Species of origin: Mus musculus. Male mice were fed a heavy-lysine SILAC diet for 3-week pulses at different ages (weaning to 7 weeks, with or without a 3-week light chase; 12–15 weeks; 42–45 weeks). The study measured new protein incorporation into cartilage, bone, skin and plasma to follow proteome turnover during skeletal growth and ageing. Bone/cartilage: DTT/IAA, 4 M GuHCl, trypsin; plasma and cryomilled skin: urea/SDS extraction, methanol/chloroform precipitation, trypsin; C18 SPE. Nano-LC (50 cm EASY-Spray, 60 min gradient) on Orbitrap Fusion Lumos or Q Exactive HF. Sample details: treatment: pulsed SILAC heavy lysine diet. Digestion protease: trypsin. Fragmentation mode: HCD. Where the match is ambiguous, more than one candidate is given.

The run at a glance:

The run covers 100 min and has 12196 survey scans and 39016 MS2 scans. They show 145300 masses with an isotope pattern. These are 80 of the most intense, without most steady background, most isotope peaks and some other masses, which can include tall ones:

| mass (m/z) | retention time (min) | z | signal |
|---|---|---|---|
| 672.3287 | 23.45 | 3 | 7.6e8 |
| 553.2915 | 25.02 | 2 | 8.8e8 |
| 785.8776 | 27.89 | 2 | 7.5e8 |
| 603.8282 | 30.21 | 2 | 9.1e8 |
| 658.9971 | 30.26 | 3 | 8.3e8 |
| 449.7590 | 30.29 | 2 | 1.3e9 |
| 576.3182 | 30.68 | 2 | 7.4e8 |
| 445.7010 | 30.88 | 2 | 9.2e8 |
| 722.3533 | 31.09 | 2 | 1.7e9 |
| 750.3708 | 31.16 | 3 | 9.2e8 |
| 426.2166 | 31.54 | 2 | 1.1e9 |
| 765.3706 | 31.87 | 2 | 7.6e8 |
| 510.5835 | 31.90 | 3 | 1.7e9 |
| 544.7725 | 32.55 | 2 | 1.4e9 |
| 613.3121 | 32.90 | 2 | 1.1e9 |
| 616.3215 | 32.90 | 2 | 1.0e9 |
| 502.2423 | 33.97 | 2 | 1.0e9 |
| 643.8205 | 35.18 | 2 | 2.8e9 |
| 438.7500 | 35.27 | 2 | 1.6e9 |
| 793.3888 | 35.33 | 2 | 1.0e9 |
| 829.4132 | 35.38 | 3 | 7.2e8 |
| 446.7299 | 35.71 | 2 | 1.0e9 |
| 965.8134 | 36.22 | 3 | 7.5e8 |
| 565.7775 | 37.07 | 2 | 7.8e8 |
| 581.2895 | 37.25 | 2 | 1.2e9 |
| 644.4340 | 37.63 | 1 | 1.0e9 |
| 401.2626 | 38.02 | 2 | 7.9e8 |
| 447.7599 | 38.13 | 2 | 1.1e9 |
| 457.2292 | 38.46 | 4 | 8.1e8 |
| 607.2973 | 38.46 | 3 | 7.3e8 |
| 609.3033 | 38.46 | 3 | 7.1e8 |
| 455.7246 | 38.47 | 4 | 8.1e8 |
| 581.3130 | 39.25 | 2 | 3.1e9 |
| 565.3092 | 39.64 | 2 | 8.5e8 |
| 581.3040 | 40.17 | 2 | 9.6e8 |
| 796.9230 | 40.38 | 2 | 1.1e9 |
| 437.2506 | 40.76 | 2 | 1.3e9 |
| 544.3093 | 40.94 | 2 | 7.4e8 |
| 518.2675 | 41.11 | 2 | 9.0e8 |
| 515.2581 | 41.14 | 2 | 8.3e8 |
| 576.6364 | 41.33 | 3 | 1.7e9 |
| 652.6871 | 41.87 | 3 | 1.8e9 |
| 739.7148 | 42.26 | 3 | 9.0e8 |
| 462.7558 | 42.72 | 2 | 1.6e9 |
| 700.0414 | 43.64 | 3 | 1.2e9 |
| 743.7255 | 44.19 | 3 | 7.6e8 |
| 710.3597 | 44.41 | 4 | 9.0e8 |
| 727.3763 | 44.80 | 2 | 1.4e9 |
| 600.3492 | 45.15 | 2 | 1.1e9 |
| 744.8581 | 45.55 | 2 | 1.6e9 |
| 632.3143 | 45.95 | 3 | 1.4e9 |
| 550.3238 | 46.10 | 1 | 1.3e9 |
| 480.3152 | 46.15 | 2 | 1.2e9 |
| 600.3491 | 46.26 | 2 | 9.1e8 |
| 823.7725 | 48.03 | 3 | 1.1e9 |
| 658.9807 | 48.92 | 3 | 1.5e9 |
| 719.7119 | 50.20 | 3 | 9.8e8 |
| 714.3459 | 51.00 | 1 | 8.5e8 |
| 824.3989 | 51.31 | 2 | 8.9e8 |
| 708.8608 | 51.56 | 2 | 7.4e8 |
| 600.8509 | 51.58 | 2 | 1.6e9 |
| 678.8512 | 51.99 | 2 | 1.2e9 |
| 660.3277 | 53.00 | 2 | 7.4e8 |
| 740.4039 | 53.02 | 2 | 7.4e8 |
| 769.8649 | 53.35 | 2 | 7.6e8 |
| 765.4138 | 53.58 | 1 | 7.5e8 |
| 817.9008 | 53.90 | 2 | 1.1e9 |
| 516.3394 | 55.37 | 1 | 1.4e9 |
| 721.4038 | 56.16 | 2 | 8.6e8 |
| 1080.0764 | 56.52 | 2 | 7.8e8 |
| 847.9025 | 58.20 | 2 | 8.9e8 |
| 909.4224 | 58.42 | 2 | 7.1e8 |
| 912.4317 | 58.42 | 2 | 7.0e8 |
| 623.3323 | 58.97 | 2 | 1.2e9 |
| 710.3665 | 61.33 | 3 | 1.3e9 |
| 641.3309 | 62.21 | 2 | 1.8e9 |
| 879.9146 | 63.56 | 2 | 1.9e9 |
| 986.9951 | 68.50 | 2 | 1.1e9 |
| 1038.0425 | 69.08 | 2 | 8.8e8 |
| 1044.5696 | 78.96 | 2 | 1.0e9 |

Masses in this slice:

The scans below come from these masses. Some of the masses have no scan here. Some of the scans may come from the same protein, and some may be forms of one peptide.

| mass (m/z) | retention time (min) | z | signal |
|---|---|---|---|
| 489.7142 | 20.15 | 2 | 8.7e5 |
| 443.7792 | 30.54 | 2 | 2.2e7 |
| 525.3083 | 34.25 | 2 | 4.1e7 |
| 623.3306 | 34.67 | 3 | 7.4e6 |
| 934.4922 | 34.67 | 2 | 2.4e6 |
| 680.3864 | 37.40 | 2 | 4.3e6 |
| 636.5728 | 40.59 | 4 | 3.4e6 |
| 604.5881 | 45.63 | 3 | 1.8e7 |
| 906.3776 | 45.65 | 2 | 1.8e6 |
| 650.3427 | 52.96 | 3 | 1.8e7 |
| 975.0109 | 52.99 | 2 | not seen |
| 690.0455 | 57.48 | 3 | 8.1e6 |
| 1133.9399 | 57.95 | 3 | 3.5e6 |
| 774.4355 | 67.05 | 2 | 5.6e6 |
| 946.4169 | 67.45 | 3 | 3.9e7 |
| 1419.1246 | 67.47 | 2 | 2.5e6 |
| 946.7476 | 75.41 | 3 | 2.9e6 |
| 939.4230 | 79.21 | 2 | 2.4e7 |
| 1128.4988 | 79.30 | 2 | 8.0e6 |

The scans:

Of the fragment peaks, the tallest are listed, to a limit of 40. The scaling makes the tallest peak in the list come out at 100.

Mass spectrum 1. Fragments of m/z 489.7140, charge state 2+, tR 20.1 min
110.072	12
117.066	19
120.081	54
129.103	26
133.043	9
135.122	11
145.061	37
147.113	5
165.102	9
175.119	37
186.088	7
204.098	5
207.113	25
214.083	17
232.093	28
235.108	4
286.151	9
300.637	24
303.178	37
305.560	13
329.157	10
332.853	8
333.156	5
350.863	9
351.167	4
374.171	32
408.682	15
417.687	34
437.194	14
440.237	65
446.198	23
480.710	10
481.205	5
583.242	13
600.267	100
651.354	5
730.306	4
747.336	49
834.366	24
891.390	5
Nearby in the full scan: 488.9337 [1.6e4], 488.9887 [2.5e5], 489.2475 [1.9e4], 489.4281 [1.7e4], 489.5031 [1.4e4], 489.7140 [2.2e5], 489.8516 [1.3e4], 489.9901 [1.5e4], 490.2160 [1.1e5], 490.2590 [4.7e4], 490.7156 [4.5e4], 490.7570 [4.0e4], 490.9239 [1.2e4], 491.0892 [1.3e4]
Likeliest peptide: SGSFC(cam)HQR, confident
Fragment matches: 110.072 [Imm-H] | 117.066 [a2] | 120.081 [Imm-F] | 133.043 [Imm-C(cam)] | 145.061 [b2] | 175.119 [y1] | 204.098 [a3] | 207.113 [int SF-CO] | 214.083 [b3-H2O] | 232.093 [b3] | 235.108 [int SF] | 286.151 [y2-NH3] | 300.637 [y4(2+)] | 303.178 [y2] | 374.171 [y5(2+)] | 408.682 [y6-H2O(2+)] | 417.687 [y6(2+)] | 437.194 [y7-H2O(2+)] | 440.237 [y3] | 446.198 [y7(2+)] | 480.710 [parent-H2O(2+)] | 481.205 [parent-NH3(2+)] | 583.242 [y4-NH3] | 600.267 [y4] | 730.306 [y5-NH3] | 747.336 [y5] | 834.366 [y6] | 891.390 [y7]

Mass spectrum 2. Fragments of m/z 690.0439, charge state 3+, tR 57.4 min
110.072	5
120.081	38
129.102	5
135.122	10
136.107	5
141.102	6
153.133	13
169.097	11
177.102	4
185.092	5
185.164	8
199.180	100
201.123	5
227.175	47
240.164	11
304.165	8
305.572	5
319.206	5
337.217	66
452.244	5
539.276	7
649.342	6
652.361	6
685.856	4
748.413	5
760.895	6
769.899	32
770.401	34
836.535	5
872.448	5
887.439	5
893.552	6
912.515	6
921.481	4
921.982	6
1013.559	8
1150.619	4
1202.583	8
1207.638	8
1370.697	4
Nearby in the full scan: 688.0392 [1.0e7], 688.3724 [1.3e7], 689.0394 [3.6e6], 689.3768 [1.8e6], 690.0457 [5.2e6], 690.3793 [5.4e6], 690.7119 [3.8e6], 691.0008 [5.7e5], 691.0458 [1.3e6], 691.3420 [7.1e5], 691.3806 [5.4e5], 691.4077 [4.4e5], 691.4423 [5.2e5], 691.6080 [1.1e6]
Likeliest peptide: LIVGFPAYGHTFILSDPSK(+6), confident
Fragment matches: 110.072 [Imm-H] | 120.081 [Imm-F] | 135.122 [y1-H2O] | 136.107 [y1-NH3] | 141.102 [int PA-CO] | 153.133 [y1] | 169.097 [int PA] | 185.092 [int PS] | 199.180 [a2] | 201.123 [int LS] | 227.175 [b2] | 240.164 [y2] | 304.165 [int VGF] | 319.206 [y3-H2O] | 337.217 [y3] | 452.244 [y4] | 539.276 [y5] | 652.361 [y6] | 685.856 [y12(2+)] | 748.413 [y7-NH3] | 760.895 [y14-H2O(2+)] | 769.899 [y14(2+)] | 770.401 [y14(2+) iso1] | 912.515 [y8] | 921.481 [y17(2+)] | 921.982 [y17(2+) iso1] | 1013.559 [y9] | 1150.619 [y10] | 1207.638 [y11] | 1370.697 [y12]

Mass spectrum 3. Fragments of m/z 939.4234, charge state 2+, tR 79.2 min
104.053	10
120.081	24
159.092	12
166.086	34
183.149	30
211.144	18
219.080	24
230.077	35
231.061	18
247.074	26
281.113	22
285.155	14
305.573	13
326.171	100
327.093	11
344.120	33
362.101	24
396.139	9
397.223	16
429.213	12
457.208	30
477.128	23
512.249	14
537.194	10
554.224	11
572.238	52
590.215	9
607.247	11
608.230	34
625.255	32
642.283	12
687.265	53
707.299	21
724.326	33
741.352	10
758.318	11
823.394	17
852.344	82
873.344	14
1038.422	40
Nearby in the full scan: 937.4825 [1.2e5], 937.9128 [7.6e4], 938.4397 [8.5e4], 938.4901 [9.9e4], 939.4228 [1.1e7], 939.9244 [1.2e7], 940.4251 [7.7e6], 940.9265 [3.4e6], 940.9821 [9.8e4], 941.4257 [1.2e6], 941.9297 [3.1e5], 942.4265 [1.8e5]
Likeliest peptide: DNNLGGAVVWPLDMDDF, confident
Fragment matches: 104.053 [Imm-M] | 120.081 [Imm-F] | 159.092 [Imm-W] | 166.086 [y1] | 183.149 [int PL-CO] | 211.144 [int PL] | 219.080 [int DM-CO] | 230.077 [b2] | 231.061 [int DD] | 247.074 [int DM] | 281.113 [y2] | 285.155 [int NLG] | 326.171 [int PLD] | 327.093 [b3-NH3] | 344.120 [b3] | 362.101 [int DMD] | 396.139 [y3] | 397.223 [int WPL] | 457.208 [b4] | 477.128 [int DMDD] | 512.249 [int WPLD] | 554.224 [b6-NH3] | 572.238 [int PLDMD] | 625.255 [b7-NH3] | 642.283 [b7] | 687.265 [int PLDMDD] | 724.326 [b8-NH3] | 741.352 [b8] | 823.394 [b9-NH3] | 852.344 [y7] | 1038.422 [y8]

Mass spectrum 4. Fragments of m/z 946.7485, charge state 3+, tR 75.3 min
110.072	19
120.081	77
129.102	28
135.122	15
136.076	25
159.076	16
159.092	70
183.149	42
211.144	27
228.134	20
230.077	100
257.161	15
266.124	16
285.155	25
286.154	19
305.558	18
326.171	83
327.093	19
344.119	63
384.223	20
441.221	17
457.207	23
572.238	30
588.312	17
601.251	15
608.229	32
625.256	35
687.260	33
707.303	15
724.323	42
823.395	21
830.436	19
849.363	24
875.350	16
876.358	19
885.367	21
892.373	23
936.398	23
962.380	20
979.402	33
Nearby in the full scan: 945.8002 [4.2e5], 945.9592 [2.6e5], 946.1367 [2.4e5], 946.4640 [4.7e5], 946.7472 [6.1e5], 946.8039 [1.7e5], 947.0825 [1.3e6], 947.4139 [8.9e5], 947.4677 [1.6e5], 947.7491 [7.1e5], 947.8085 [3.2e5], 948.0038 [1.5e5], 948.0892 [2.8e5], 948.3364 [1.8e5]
Likeliest peptide: DNNLGGAVVWPLDMDDFSGSFC(cam)HQR(cit), doubtful
Fragment matches: 110.072 [Imm-H] | 120.081 [Imm-F] | 159.076 [y1-NH3] | 159.092 [Imm-W] | 183.149 [int PL-CO] | 211.144 [int PL] | 228.134 [int NL] | 230.077 [b2] | 266.124 [int HQ] | 285.155 [int NLG] | 286.154 [int VW] | 326.171 [int PLD] | 327.093 [b3-NH3] | 344.119 [b3] | 441.221 [y3] | 457.207 [b4] | 572.238 [int PLDMD] | 601.251 [y4] | 625.256 [b7-NH3] | 687.260 [int PLDMDD] | 724.323 [b8-NH3] | 823.395 [b9-NH3] | 875.350 [y7-NH3] | 892.373 [y7] | 962.380 [y8-NH3] | 979.402 [y8]

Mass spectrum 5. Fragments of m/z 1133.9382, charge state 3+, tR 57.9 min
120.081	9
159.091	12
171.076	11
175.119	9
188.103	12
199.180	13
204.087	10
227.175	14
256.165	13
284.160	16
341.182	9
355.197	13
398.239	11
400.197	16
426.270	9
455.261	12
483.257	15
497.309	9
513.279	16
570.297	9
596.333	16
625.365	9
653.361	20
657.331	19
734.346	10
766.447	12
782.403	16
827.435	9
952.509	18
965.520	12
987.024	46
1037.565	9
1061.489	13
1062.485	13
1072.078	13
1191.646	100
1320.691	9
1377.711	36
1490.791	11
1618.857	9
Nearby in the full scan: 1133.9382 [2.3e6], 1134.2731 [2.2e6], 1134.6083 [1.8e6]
Likeliest peptide: LIVGFPAYGHTFILSDPSKTGIGAPTISTGPPGK with an M+3 precursor, tentative
Fragment matches: 120.081 [Imm-F] | 199.180 [a2] | 227.175 [b2] | 284.160 [y3-NH3] | 398.239 [y4] | 455.261 [y5] | 513.279 [y11(2+)] | 1037.565 [b10-H2O]

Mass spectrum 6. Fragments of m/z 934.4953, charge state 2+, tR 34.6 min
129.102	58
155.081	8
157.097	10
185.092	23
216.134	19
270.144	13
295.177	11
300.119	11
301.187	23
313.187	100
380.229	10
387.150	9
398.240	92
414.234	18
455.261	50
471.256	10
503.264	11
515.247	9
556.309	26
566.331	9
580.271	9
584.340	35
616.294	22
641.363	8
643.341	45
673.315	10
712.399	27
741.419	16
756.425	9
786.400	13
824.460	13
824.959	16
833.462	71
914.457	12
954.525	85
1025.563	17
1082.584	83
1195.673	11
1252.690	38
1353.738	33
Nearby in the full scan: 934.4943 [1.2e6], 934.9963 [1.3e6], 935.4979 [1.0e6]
Likeliest peptide: SDPSKTGIGAPTISTGPPGK, confident
Fragment matches: 129.102 [y1-H2O] | 155.081 [int GP] | 157.097 [int PS-CO] | 185.092 [int PS] | 216.134 [int SK] | 270.144 [int APT] | 295.177 [int PSK-H2O] | 300.119 [b3] | 301.187 [y3] | 313.187 [int PSK] | 380.229 [y4-H2O] | 387.150 [b4] | 398.240 [y4] | 414.234 [int PSKT] | 455.261 [y5] | 471.256 [int PSKTG] | 515.247 [b5] | 556.309 [y6] | 584.340 [int PSKTGI] | 616.294 [b6] | 643.341 [y7] | 673.315 [b7] | 741.419 [y16(2+)] | 756.425 [y8] | 786.400 [b8] | 824.460 [y18-H2O(2+)] | 824.959 [y18-H2O(2+) iso1] | 833.462 [y18(2+)] | 914.457 [b10] | 954.525 [y10] | 1025.563 [y11] | 1082.584 [y12] | 1195.673 [y13] | 1252.690 [y14] | 1353.738 [y15]

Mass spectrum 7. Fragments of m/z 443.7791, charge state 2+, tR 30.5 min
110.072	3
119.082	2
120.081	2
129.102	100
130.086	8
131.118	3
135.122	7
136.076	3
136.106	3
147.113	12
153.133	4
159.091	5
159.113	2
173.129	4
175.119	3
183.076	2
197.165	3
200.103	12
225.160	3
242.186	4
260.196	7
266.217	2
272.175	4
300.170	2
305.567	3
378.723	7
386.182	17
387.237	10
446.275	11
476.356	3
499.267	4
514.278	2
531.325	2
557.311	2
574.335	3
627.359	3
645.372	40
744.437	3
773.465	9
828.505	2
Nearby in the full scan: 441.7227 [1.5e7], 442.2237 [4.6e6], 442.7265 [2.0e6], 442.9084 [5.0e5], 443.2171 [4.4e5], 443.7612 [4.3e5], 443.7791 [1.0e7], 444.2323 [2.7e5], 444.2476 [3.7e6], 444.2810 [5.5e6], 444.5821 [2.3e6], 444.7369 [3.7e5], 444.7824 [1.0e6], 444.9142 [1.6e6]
Likeliest peptide: LKAQWLK, confident
Fragment matches: 129.102 [y1-H2O] | 130.086 [y1-NH3] | 147.113 [y1] | 159.091 [Imm-W] | 225.160 [b2-NH3] | 242.186 [b2] | 260.196 [y2] | 378.723 [y6-NH3(2+)] | 386.182 [int AQW] | 387.237 [y6(2+)] | 446.275 [y3] | 499.267 [int AQWL] | 514.278 [int KAQW] | 557.311 [y4-NH3] | 574.335 [y4] | 627.359 [b5] | 645.372 [y5] | 773.465 [y6]

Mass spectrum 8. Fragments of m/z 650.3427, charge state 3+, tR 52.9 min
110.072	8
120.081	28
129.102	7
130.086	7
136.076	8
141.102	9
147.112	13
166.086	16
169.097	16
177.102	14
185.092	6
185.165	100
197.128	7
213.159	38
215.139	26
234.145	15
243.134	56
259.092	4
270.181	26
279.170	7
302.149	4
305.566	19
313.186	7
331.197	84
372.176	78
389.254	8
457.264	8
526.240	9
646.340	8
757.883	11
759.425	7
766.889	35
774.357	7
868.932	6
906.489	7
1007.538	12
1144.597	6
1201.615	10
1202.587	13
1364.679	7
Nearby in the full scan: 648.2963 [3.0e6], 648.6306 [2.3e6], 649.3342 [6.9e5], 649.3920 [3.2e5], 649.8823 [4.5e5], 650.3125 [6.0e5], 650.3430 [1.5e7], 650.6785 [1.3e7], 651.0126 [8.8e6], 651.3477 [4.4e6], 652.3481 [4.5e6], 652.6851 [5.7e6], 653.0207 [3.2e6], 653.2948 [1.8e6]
Likeliest peptide: IVGFPAYGHTFILSDPSK, confident
Fragment matches: 110.072 [Imm-H] | 120.081 [Imm-F] | 129.102 [y1-H2O] | 130.086 [y1-NH3] | 136.076 [Imm-Y] | 141.102 [int PA-CO] | 147.112 [y1] | 169.097 [int PA] | 185.092 [int PS] | 185.165 [a2] | 213.159 [b2] | 234.145 [y2] | 270.181 [b3] | 302.149 [int GFP] | 313.186 [y3-H2O] | 331.197 [y3] | 526.240 [int PAYGH] | 646.340 [y6] | 757.883 [y14-H2O(2+)] | 759.425 [y7] | 766.889 [y14(2+)] | 868.932 [y16(2+)] | 906.489 [y8] | 1007.538 [y9] | 1144.597 [y10] | 1201.615 [y11] | 1364.679 [y12]

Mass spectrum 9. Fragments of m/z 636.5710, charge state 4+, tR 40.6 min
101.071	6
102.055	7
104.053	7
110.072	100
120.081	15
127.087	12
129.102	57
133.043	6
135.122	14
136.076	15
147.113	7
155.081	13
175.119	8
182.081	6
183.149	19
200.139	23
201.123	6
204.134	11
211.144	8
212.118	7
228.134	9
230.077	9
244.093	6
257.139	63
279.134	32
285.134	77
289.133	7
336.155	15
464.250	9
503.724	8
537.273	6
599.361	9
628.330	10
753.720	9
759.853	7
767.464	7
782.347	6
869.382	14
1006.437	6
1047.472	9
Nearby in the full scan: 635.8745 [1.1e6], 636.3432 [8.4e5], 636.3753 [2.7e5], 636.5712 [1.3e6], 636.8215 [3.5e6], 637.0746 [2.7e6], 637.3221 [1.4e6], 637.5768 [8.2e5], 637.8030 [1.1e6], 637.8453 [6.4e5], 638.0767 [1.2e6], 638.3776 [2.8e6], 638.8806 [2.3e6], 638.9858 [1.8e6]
Likeliest peptide: HFPLTSTLKGDLNIHSASC(cam)KGPY, fairly confident
Fragment matches: 110.072 [Imm-H] | 120.081 [Imm-F] | 127.087 [int GP-CO] | 133.043 [Imm-C(cam)] | 136.076 [Imm-Y] | 155.081 [int GP] | 182.081 [y1] | 183.149 [int PL-CO] | 200.139 [int LN-CO] | 211.144 [int PL] | 228.134 [int LN] | 257.139 [a2] | 279.134 [y2] | 285.134 [b2] | 289.133 [int C(cam)K] | 336.155 [y3] | 464.250 [y4] | 503.724 [y9(2+)] | 753.720 [y21(3+)] | 759.853 [y14(2+)] | 782.347 [y7] | 869.382 [y8] | 1006.437 [y9]

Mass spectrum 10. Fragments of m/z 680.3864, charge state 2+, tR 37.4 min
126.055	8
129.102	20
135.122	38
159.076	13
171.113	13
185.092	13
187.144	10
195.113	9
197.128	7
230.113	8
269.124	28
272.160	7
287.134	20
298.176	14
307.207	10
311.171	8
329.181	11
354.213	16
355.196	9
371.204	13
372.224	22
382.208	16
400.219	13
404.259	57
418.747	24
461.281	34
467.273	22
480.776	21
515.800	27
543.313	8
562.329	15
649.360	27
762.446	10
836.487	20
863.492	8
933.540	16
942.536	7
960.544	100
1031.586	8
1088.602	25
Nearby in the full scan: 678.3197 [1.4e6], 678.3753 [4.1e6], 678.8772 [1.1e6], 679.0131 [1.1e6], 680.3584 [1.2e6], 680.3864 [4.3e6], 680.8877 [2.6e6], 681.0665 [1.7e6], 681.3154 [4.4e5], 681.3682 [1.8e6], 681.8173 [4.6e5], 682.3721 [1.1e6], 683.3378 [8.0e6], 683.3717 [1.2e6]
Likeliest peptide: TGIGAPTISTGPPGK(+6), fairly confident
Fragment matches: 135.122 [y1-H2O] | 159.076 [b2] | 171.113 [int GI] | 195.113 [int PP] | 272.160 [b3] | 307.207 [y3] | 311.171 [b4-H2O] | 329.181 [b4] | 372.224 [a5] | 382.208 [b5-H2O] | 400.219 [b5] | 404.259 [y4] | 461.281 [y5] | 480.776 [y10(2+)] | 562.329 [y6] | 649.360 [y7] | 762.446 [y8] | 863.492 [y9] | 942.536 [y10-H2O] | 960.544 [y10] | 1031.586 [y11] | 1088.602 [y12]

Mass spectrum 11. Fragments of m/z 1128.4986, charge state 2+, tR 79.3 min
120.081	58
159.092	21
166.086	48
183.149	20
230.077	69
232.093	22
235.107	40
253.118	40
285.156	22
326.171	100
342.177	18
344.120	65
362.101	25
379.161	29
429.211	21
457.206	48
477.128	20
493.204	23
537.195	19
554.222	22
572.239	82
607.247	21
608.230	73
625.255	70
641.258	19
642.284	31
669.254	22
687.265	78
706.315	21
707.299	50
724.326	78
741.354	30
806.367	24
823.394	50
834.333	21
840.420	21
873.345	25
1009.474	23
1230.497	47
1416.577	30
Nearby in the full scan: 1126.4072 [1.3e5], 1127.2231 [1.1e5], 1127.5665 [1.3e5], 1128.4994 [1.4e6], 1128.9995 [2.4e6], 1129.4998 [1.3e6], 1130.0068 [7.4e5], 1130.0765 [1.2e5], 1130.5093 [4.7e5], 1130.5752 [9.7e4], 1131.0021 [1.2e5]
Relative to scan 3, this peptide measures about 378.15 Da heavier. The peaks in common include that scan's b2, b3, b4, b7, b8 and y1. Shifted by that mass: that scan's y7 to 1230.497 (y11 here), y8 to 1416.577 (y12 here).
Likeliest peptide: DNNLGGAVVWPLDMDDFSGSF, fairly confident
Fragment matches: 120.081 [Imm-F] | 159.092 [Imm-W] | 166.086 [y1] | 230.077 [b2] | 232.093 [int SGS] | 235.107 [y2-H2O] | 253.118 [y2] | 285.156 [int NLG] | 326.171 [int PLD] | 342.177 [int NNL] | 344.120 [b3] | 362.101 [int DMD] | 379.161 [y4-H2O] | 429.211 [a4] | 457.206 [b4] | 477.128 [int DMDD] | 554.222 [b6-NH3] | 572.239 [int PLDMD] | 625.255 [b7-NH3] | 641.258 [y6-H2O] | 642.284 [b7] | 687.265 [int PLDMDD] | 724.326 [b8-NH3] | 741.354 [b8] | 823.394 [b9-NH3] | 840.420 [b9] | 1009.474 [b10-NH3] | 1230.497 [y11] | 1416.577 [y12]

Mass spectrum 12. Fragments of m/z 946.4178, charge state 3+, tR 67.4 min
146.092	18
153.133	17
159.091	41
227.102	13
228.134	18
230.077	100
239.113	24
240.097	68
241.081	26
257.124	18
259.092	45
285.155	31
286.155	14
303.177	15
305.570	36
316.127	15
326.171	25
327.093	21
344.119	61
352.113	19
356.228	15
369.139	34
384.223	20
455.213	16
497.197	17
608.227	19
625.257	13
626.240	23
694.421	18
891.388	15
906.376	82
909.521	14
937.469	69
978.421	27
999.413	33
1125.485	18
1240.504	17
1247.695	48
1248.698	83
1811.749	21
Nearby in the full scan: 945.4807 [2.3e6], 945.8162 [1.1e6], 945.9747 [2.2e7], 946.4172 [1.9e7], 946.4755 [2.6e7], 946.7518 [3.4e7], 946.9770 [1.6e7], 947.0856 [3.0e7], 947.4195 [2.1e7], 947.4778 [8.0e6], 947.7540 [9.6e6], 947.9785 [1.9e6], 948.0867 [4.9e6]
Against scan 11, this peptide measures about 581.25 Da heavier. Shared peaks include scan 11's b2 and b3. Moved by the same mass: scan 11's y11 to 1811.749 (y15 here).
Likeliest peptide: DNNLGGAVVWPLDMDDFSGSFC(cam)HQR, fairly confident
Fragment matches: 159.091 [Imm-W] | 228.134 [int NL] | 230.077 [b2] | 285.155 [int NLG] | 286.155 [int VW] | 303.177 [y2] | 316.127 [a3] | 326.171 [int PLD] | 327.093 [b3-NH3] | 344.119 [b3] | 497.197 [b5-NH3] | 625.257 [b7-NH3] | 891.388 [y7] | 906.376 [y15(2+)] | 978.421 [y8] | 999.413 [y16(2+)] | 1125.485 [y9] | 1240.504 [y10] | 1811.749 [y15]

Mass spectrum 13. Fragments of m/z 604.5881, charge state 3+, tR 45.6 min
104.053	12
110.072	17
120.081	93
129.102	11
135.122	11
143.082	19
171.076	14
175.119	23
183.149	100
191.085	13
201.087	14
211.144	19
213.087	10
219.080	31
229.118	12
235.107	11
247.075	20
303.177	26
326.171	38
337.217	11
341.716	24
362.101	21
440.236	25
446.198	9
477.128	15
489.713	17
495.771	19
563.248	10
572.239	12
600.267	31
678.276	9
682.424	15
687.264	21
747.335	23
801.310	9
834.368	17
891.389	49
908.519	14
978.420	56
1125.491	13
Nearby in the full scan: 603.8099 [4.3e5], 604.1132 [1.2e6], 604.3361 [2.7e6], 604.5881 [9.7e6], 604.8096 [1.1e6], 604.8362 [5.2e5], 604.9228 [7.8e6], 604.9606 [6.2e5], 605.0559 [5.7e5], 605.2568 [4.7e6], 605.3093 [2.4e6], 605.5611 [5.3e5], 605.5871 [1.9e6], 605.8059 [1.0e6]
Compared with scan 1, this peptide measures about 833.33 Da heavier. Shared peaks include scan 1's y1, y2, y3, y4, y5, y6, y7 and y7(2+).
Likeliest peptide: PLDMDDFSGSFC(cam)HQR, confident
Fragment matches: 104.053 [Imm-M] | 110.072 [Imm-H] | 120.081 [Imm-F] | 175.119 [y1] | 183.149 [a2] | 211.144 [b2] | 219.080 [int DM-CO] | 229.118 [int LD] | 235.107 [int FS] | 247.075 [int DM] | 303.177 [y2] | 326.171 [b3] | 362.101 [int DMD] | 440.236 [y3] | 446.198 [y7(2+)] | 477.128 [int DMDD] | 489.713 [y8(2+)] | 563.248 [y9(2+)] | 572.239 [b5] | 600.267 [y4] | 678.276 [y11(2+)] | 687.264 [b6] | 747.335 [y5] | 801.310 [y13(2+)] | 834.368 [y6] | 891.389 [y7] | 978.420 [y8] | 1125.491 [y9]

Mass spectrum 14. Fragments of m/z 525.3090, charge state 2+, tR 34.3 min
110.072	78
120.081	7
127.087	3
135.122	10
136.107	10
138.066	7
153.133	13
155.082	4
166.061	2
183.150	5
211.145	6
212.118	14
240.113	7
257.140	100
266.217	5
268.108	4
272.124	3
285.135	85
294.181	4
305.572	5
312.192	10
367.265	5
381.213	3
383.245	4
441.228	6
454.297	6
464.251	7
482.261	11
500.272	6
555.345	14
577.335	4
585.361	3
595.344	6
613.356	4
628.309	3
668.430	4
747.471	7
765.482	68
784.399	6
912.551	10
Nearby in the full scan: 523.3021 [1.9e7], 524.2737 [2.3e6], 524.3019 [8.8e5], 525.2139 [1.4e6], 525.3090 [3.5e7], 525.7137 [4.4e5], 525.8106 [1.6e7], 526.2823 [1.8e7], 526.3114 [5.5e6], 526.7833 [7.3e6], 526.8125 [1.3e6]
Likeliest peptide: HFPLTSTLK(+6), confident
Fragment matches: 110.072 [Imm-H] | 120.081 [Imm-F] | 135.122 [y1-H2O] | 136.107 [y1-NH3] | 153.133 [y1] | 183.150 [int PL-CO] | 211.145 [int PL] | 257.140 [a2] | 266.217 [y2] | 285.135 [b2] | 294.181 [int PLT-H2O] | 312.192 [int PLT] | 367.265 [y3] | 383.245 [y7(2+)] | 454.297 [y4] | 500.272 [int PLTST] | 555.345 [y5] | 613.356 [int PLTSTL] | 668.430 [y6] | 747.471 [y7-H2O] | 765.482 [y7] | 784.399 [b7] | 912.551 [y8]

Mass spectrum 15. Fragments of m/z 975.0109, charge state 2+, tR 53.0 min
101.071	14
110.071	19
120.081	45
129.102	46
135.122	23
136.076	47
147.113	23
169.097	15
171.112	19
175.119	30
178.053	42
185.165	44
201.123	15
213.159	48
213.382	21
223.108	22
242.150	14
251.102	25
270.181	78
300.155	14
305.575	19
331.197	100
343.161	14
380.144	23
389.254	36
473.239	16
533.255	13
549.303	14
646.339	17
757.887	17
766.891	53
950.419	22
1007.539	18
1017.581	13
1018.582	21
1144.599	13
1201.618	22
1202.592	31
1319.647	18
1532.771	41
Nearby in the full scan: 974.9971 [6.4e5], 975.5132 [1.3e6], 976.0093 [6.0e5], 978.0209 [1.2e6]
The same neutral mass as scan 8, at another charge and at about the same time. Recurring here: scan 8's b3, y1, y3, y6, y9, y10, y11 and y14(2+).
Likeliest peptide: IVGFPAYGHTFILSDPSK, confident
Fragment matches: 110.071 [Imm-H] | 120.081 [Imm-F] | 129.102 [y1-H2O] | 136.076 [Imm-Y] | 147.113 [y1] | 169.097 [int PA] | 185.165 [a2] | 201.123 [int LS] | 213.159 [b2] | 270.181 [b3] | 331.197 [y3] | 533.255 [y5] | 646.339 [y6] | 757.887 [y14-H2O(2+)] | 766.891 [y14(2+)] | 1007.539 [y9] | 1144.599 [y10] | 1201.618 [y11] | 1532.771 [y14]

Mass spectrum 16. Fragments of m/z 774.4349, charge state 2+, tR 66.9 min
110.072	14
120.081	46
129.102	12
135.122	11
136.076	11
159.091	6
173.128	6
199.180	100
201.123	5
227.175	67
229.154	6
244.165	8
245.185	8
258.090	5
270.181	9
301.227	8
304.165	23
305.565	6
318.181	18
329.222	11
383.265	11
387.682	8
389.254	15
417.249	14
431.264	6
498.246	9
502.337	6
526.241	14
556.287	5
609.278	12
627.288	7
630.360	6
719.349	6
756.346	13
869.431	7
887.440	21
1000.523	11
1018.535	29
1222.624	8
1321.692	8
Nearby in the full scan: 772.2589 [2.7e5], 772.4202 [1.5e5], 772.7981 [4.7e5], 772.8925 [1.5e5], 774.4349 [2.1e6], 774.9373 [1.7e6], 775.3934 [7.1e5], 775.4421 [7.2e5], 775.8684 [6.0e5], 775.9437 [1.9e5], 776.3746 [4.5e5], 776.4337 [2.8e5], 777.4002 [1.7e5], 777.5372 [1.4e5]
Likeliest peptide: LIVGFPAYGHTFIL, fairly confident
Fragment matches: 110.072 [Imm-H] | 120.081 [Imm-F] | 136.076 [Imm-Y] | 199.180 [a2] | 227.175 [b2] | 245.185 [y2] | 270.181 [int IVG] | 304.165 [int VGF] | 383.265 [b4] | 417.249 [int IVGF] | 526.241 [int PAYGH] | 627.288 [int PAYGHT] | 630.360 [y5] | 1000.523 [y9-H2O] | 1018.535 [y9] | 1222.624 [y11] | 1321.692 [y12]

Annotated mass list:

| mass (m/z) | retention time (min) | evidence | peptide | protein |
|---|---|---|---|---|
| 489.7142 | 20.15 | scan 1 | SGSFC(cam)HQR | Chil3 |
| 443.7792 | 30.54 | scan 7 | LKAQWLK | Chil3 (or a close relative) |
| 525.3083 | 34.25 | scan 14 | HFPLTSTLK(+6) | Chil3 |
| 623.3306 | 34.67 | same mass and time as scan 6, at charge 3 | SDPSKTGIGAPTISTGPPGK | Chil3 |
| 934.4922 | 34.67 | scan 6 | SDPSKTGIGAPTISTGPPGK | Chil3 |
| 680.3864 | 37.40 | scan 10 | TGIGAPTISTGPPGK(+6) | Chil3 |
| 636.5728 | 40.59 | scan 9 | HFPLTSTLKGDLNIHSASC(cam)KGPY | Chil3 |
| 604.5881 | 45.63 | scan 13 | PLDMDDFSGSFC(cam)HQR | Chil3 |
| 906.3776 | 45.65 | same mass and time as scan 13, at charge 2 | PLDMDDFSGSFC(cam)HQR | Chil3 |
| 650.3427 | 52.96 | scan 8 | IVGFPAYGHTFILSDPSK | Chil3 (or a close relative) |
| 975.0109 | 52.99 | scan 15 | IVGFPAYGHTFILSDPSK | Chil3 (or a close relative) |
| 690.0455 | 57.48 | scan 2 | LIVGFPAYGHTFILSDPSK(+6) | Chil3 (or a close relative) |
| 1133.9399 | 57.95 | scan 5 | LIVGFPAYGHTFILSDPSKTGIGAPTISTGPPGK with an M+3 precursor (uncertain) | Chil3, if the peptide is right |
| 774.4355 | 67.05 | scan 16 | LIVGFPAYGHTFIL | Chil3 (or a close relative) |
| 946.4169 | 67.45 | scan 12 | DNNLGGAVVWPLDMDDFSGSFC(cam)HQR | Chil3 |
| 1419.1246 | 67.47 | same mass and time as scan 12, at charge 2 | DNNLGGAVVWPLDMDDFSGSFC(cam)HQR | Chil3 |
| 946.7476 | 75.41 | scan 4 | DNNLGGAVVWPLDMDDFSGSFC(cam)HQR(cit) (only a guess) | Chil3, if the peptide is right |
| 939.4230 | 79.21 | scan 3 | DNNLGGAVVWPLDMDDF | Chil3 (or a close relative) |
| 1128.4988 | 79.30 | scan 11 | DNNLGGAVVWPLDMDDFSGSF | Chil3 (or a close relative) |

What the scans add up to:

- Scans 1, 2, 3, 6, 7, 8, 9, 10, 11, 12, 13, 14, 15 and 16: 13 peptides of Chitinase-like protein 3 (Chil3, O35744). These scans cover residues 260-293 and 344-398 of its 398 residues. 6 of the peptides could also come from a close relative. Scans 4 and 5 may belong here too.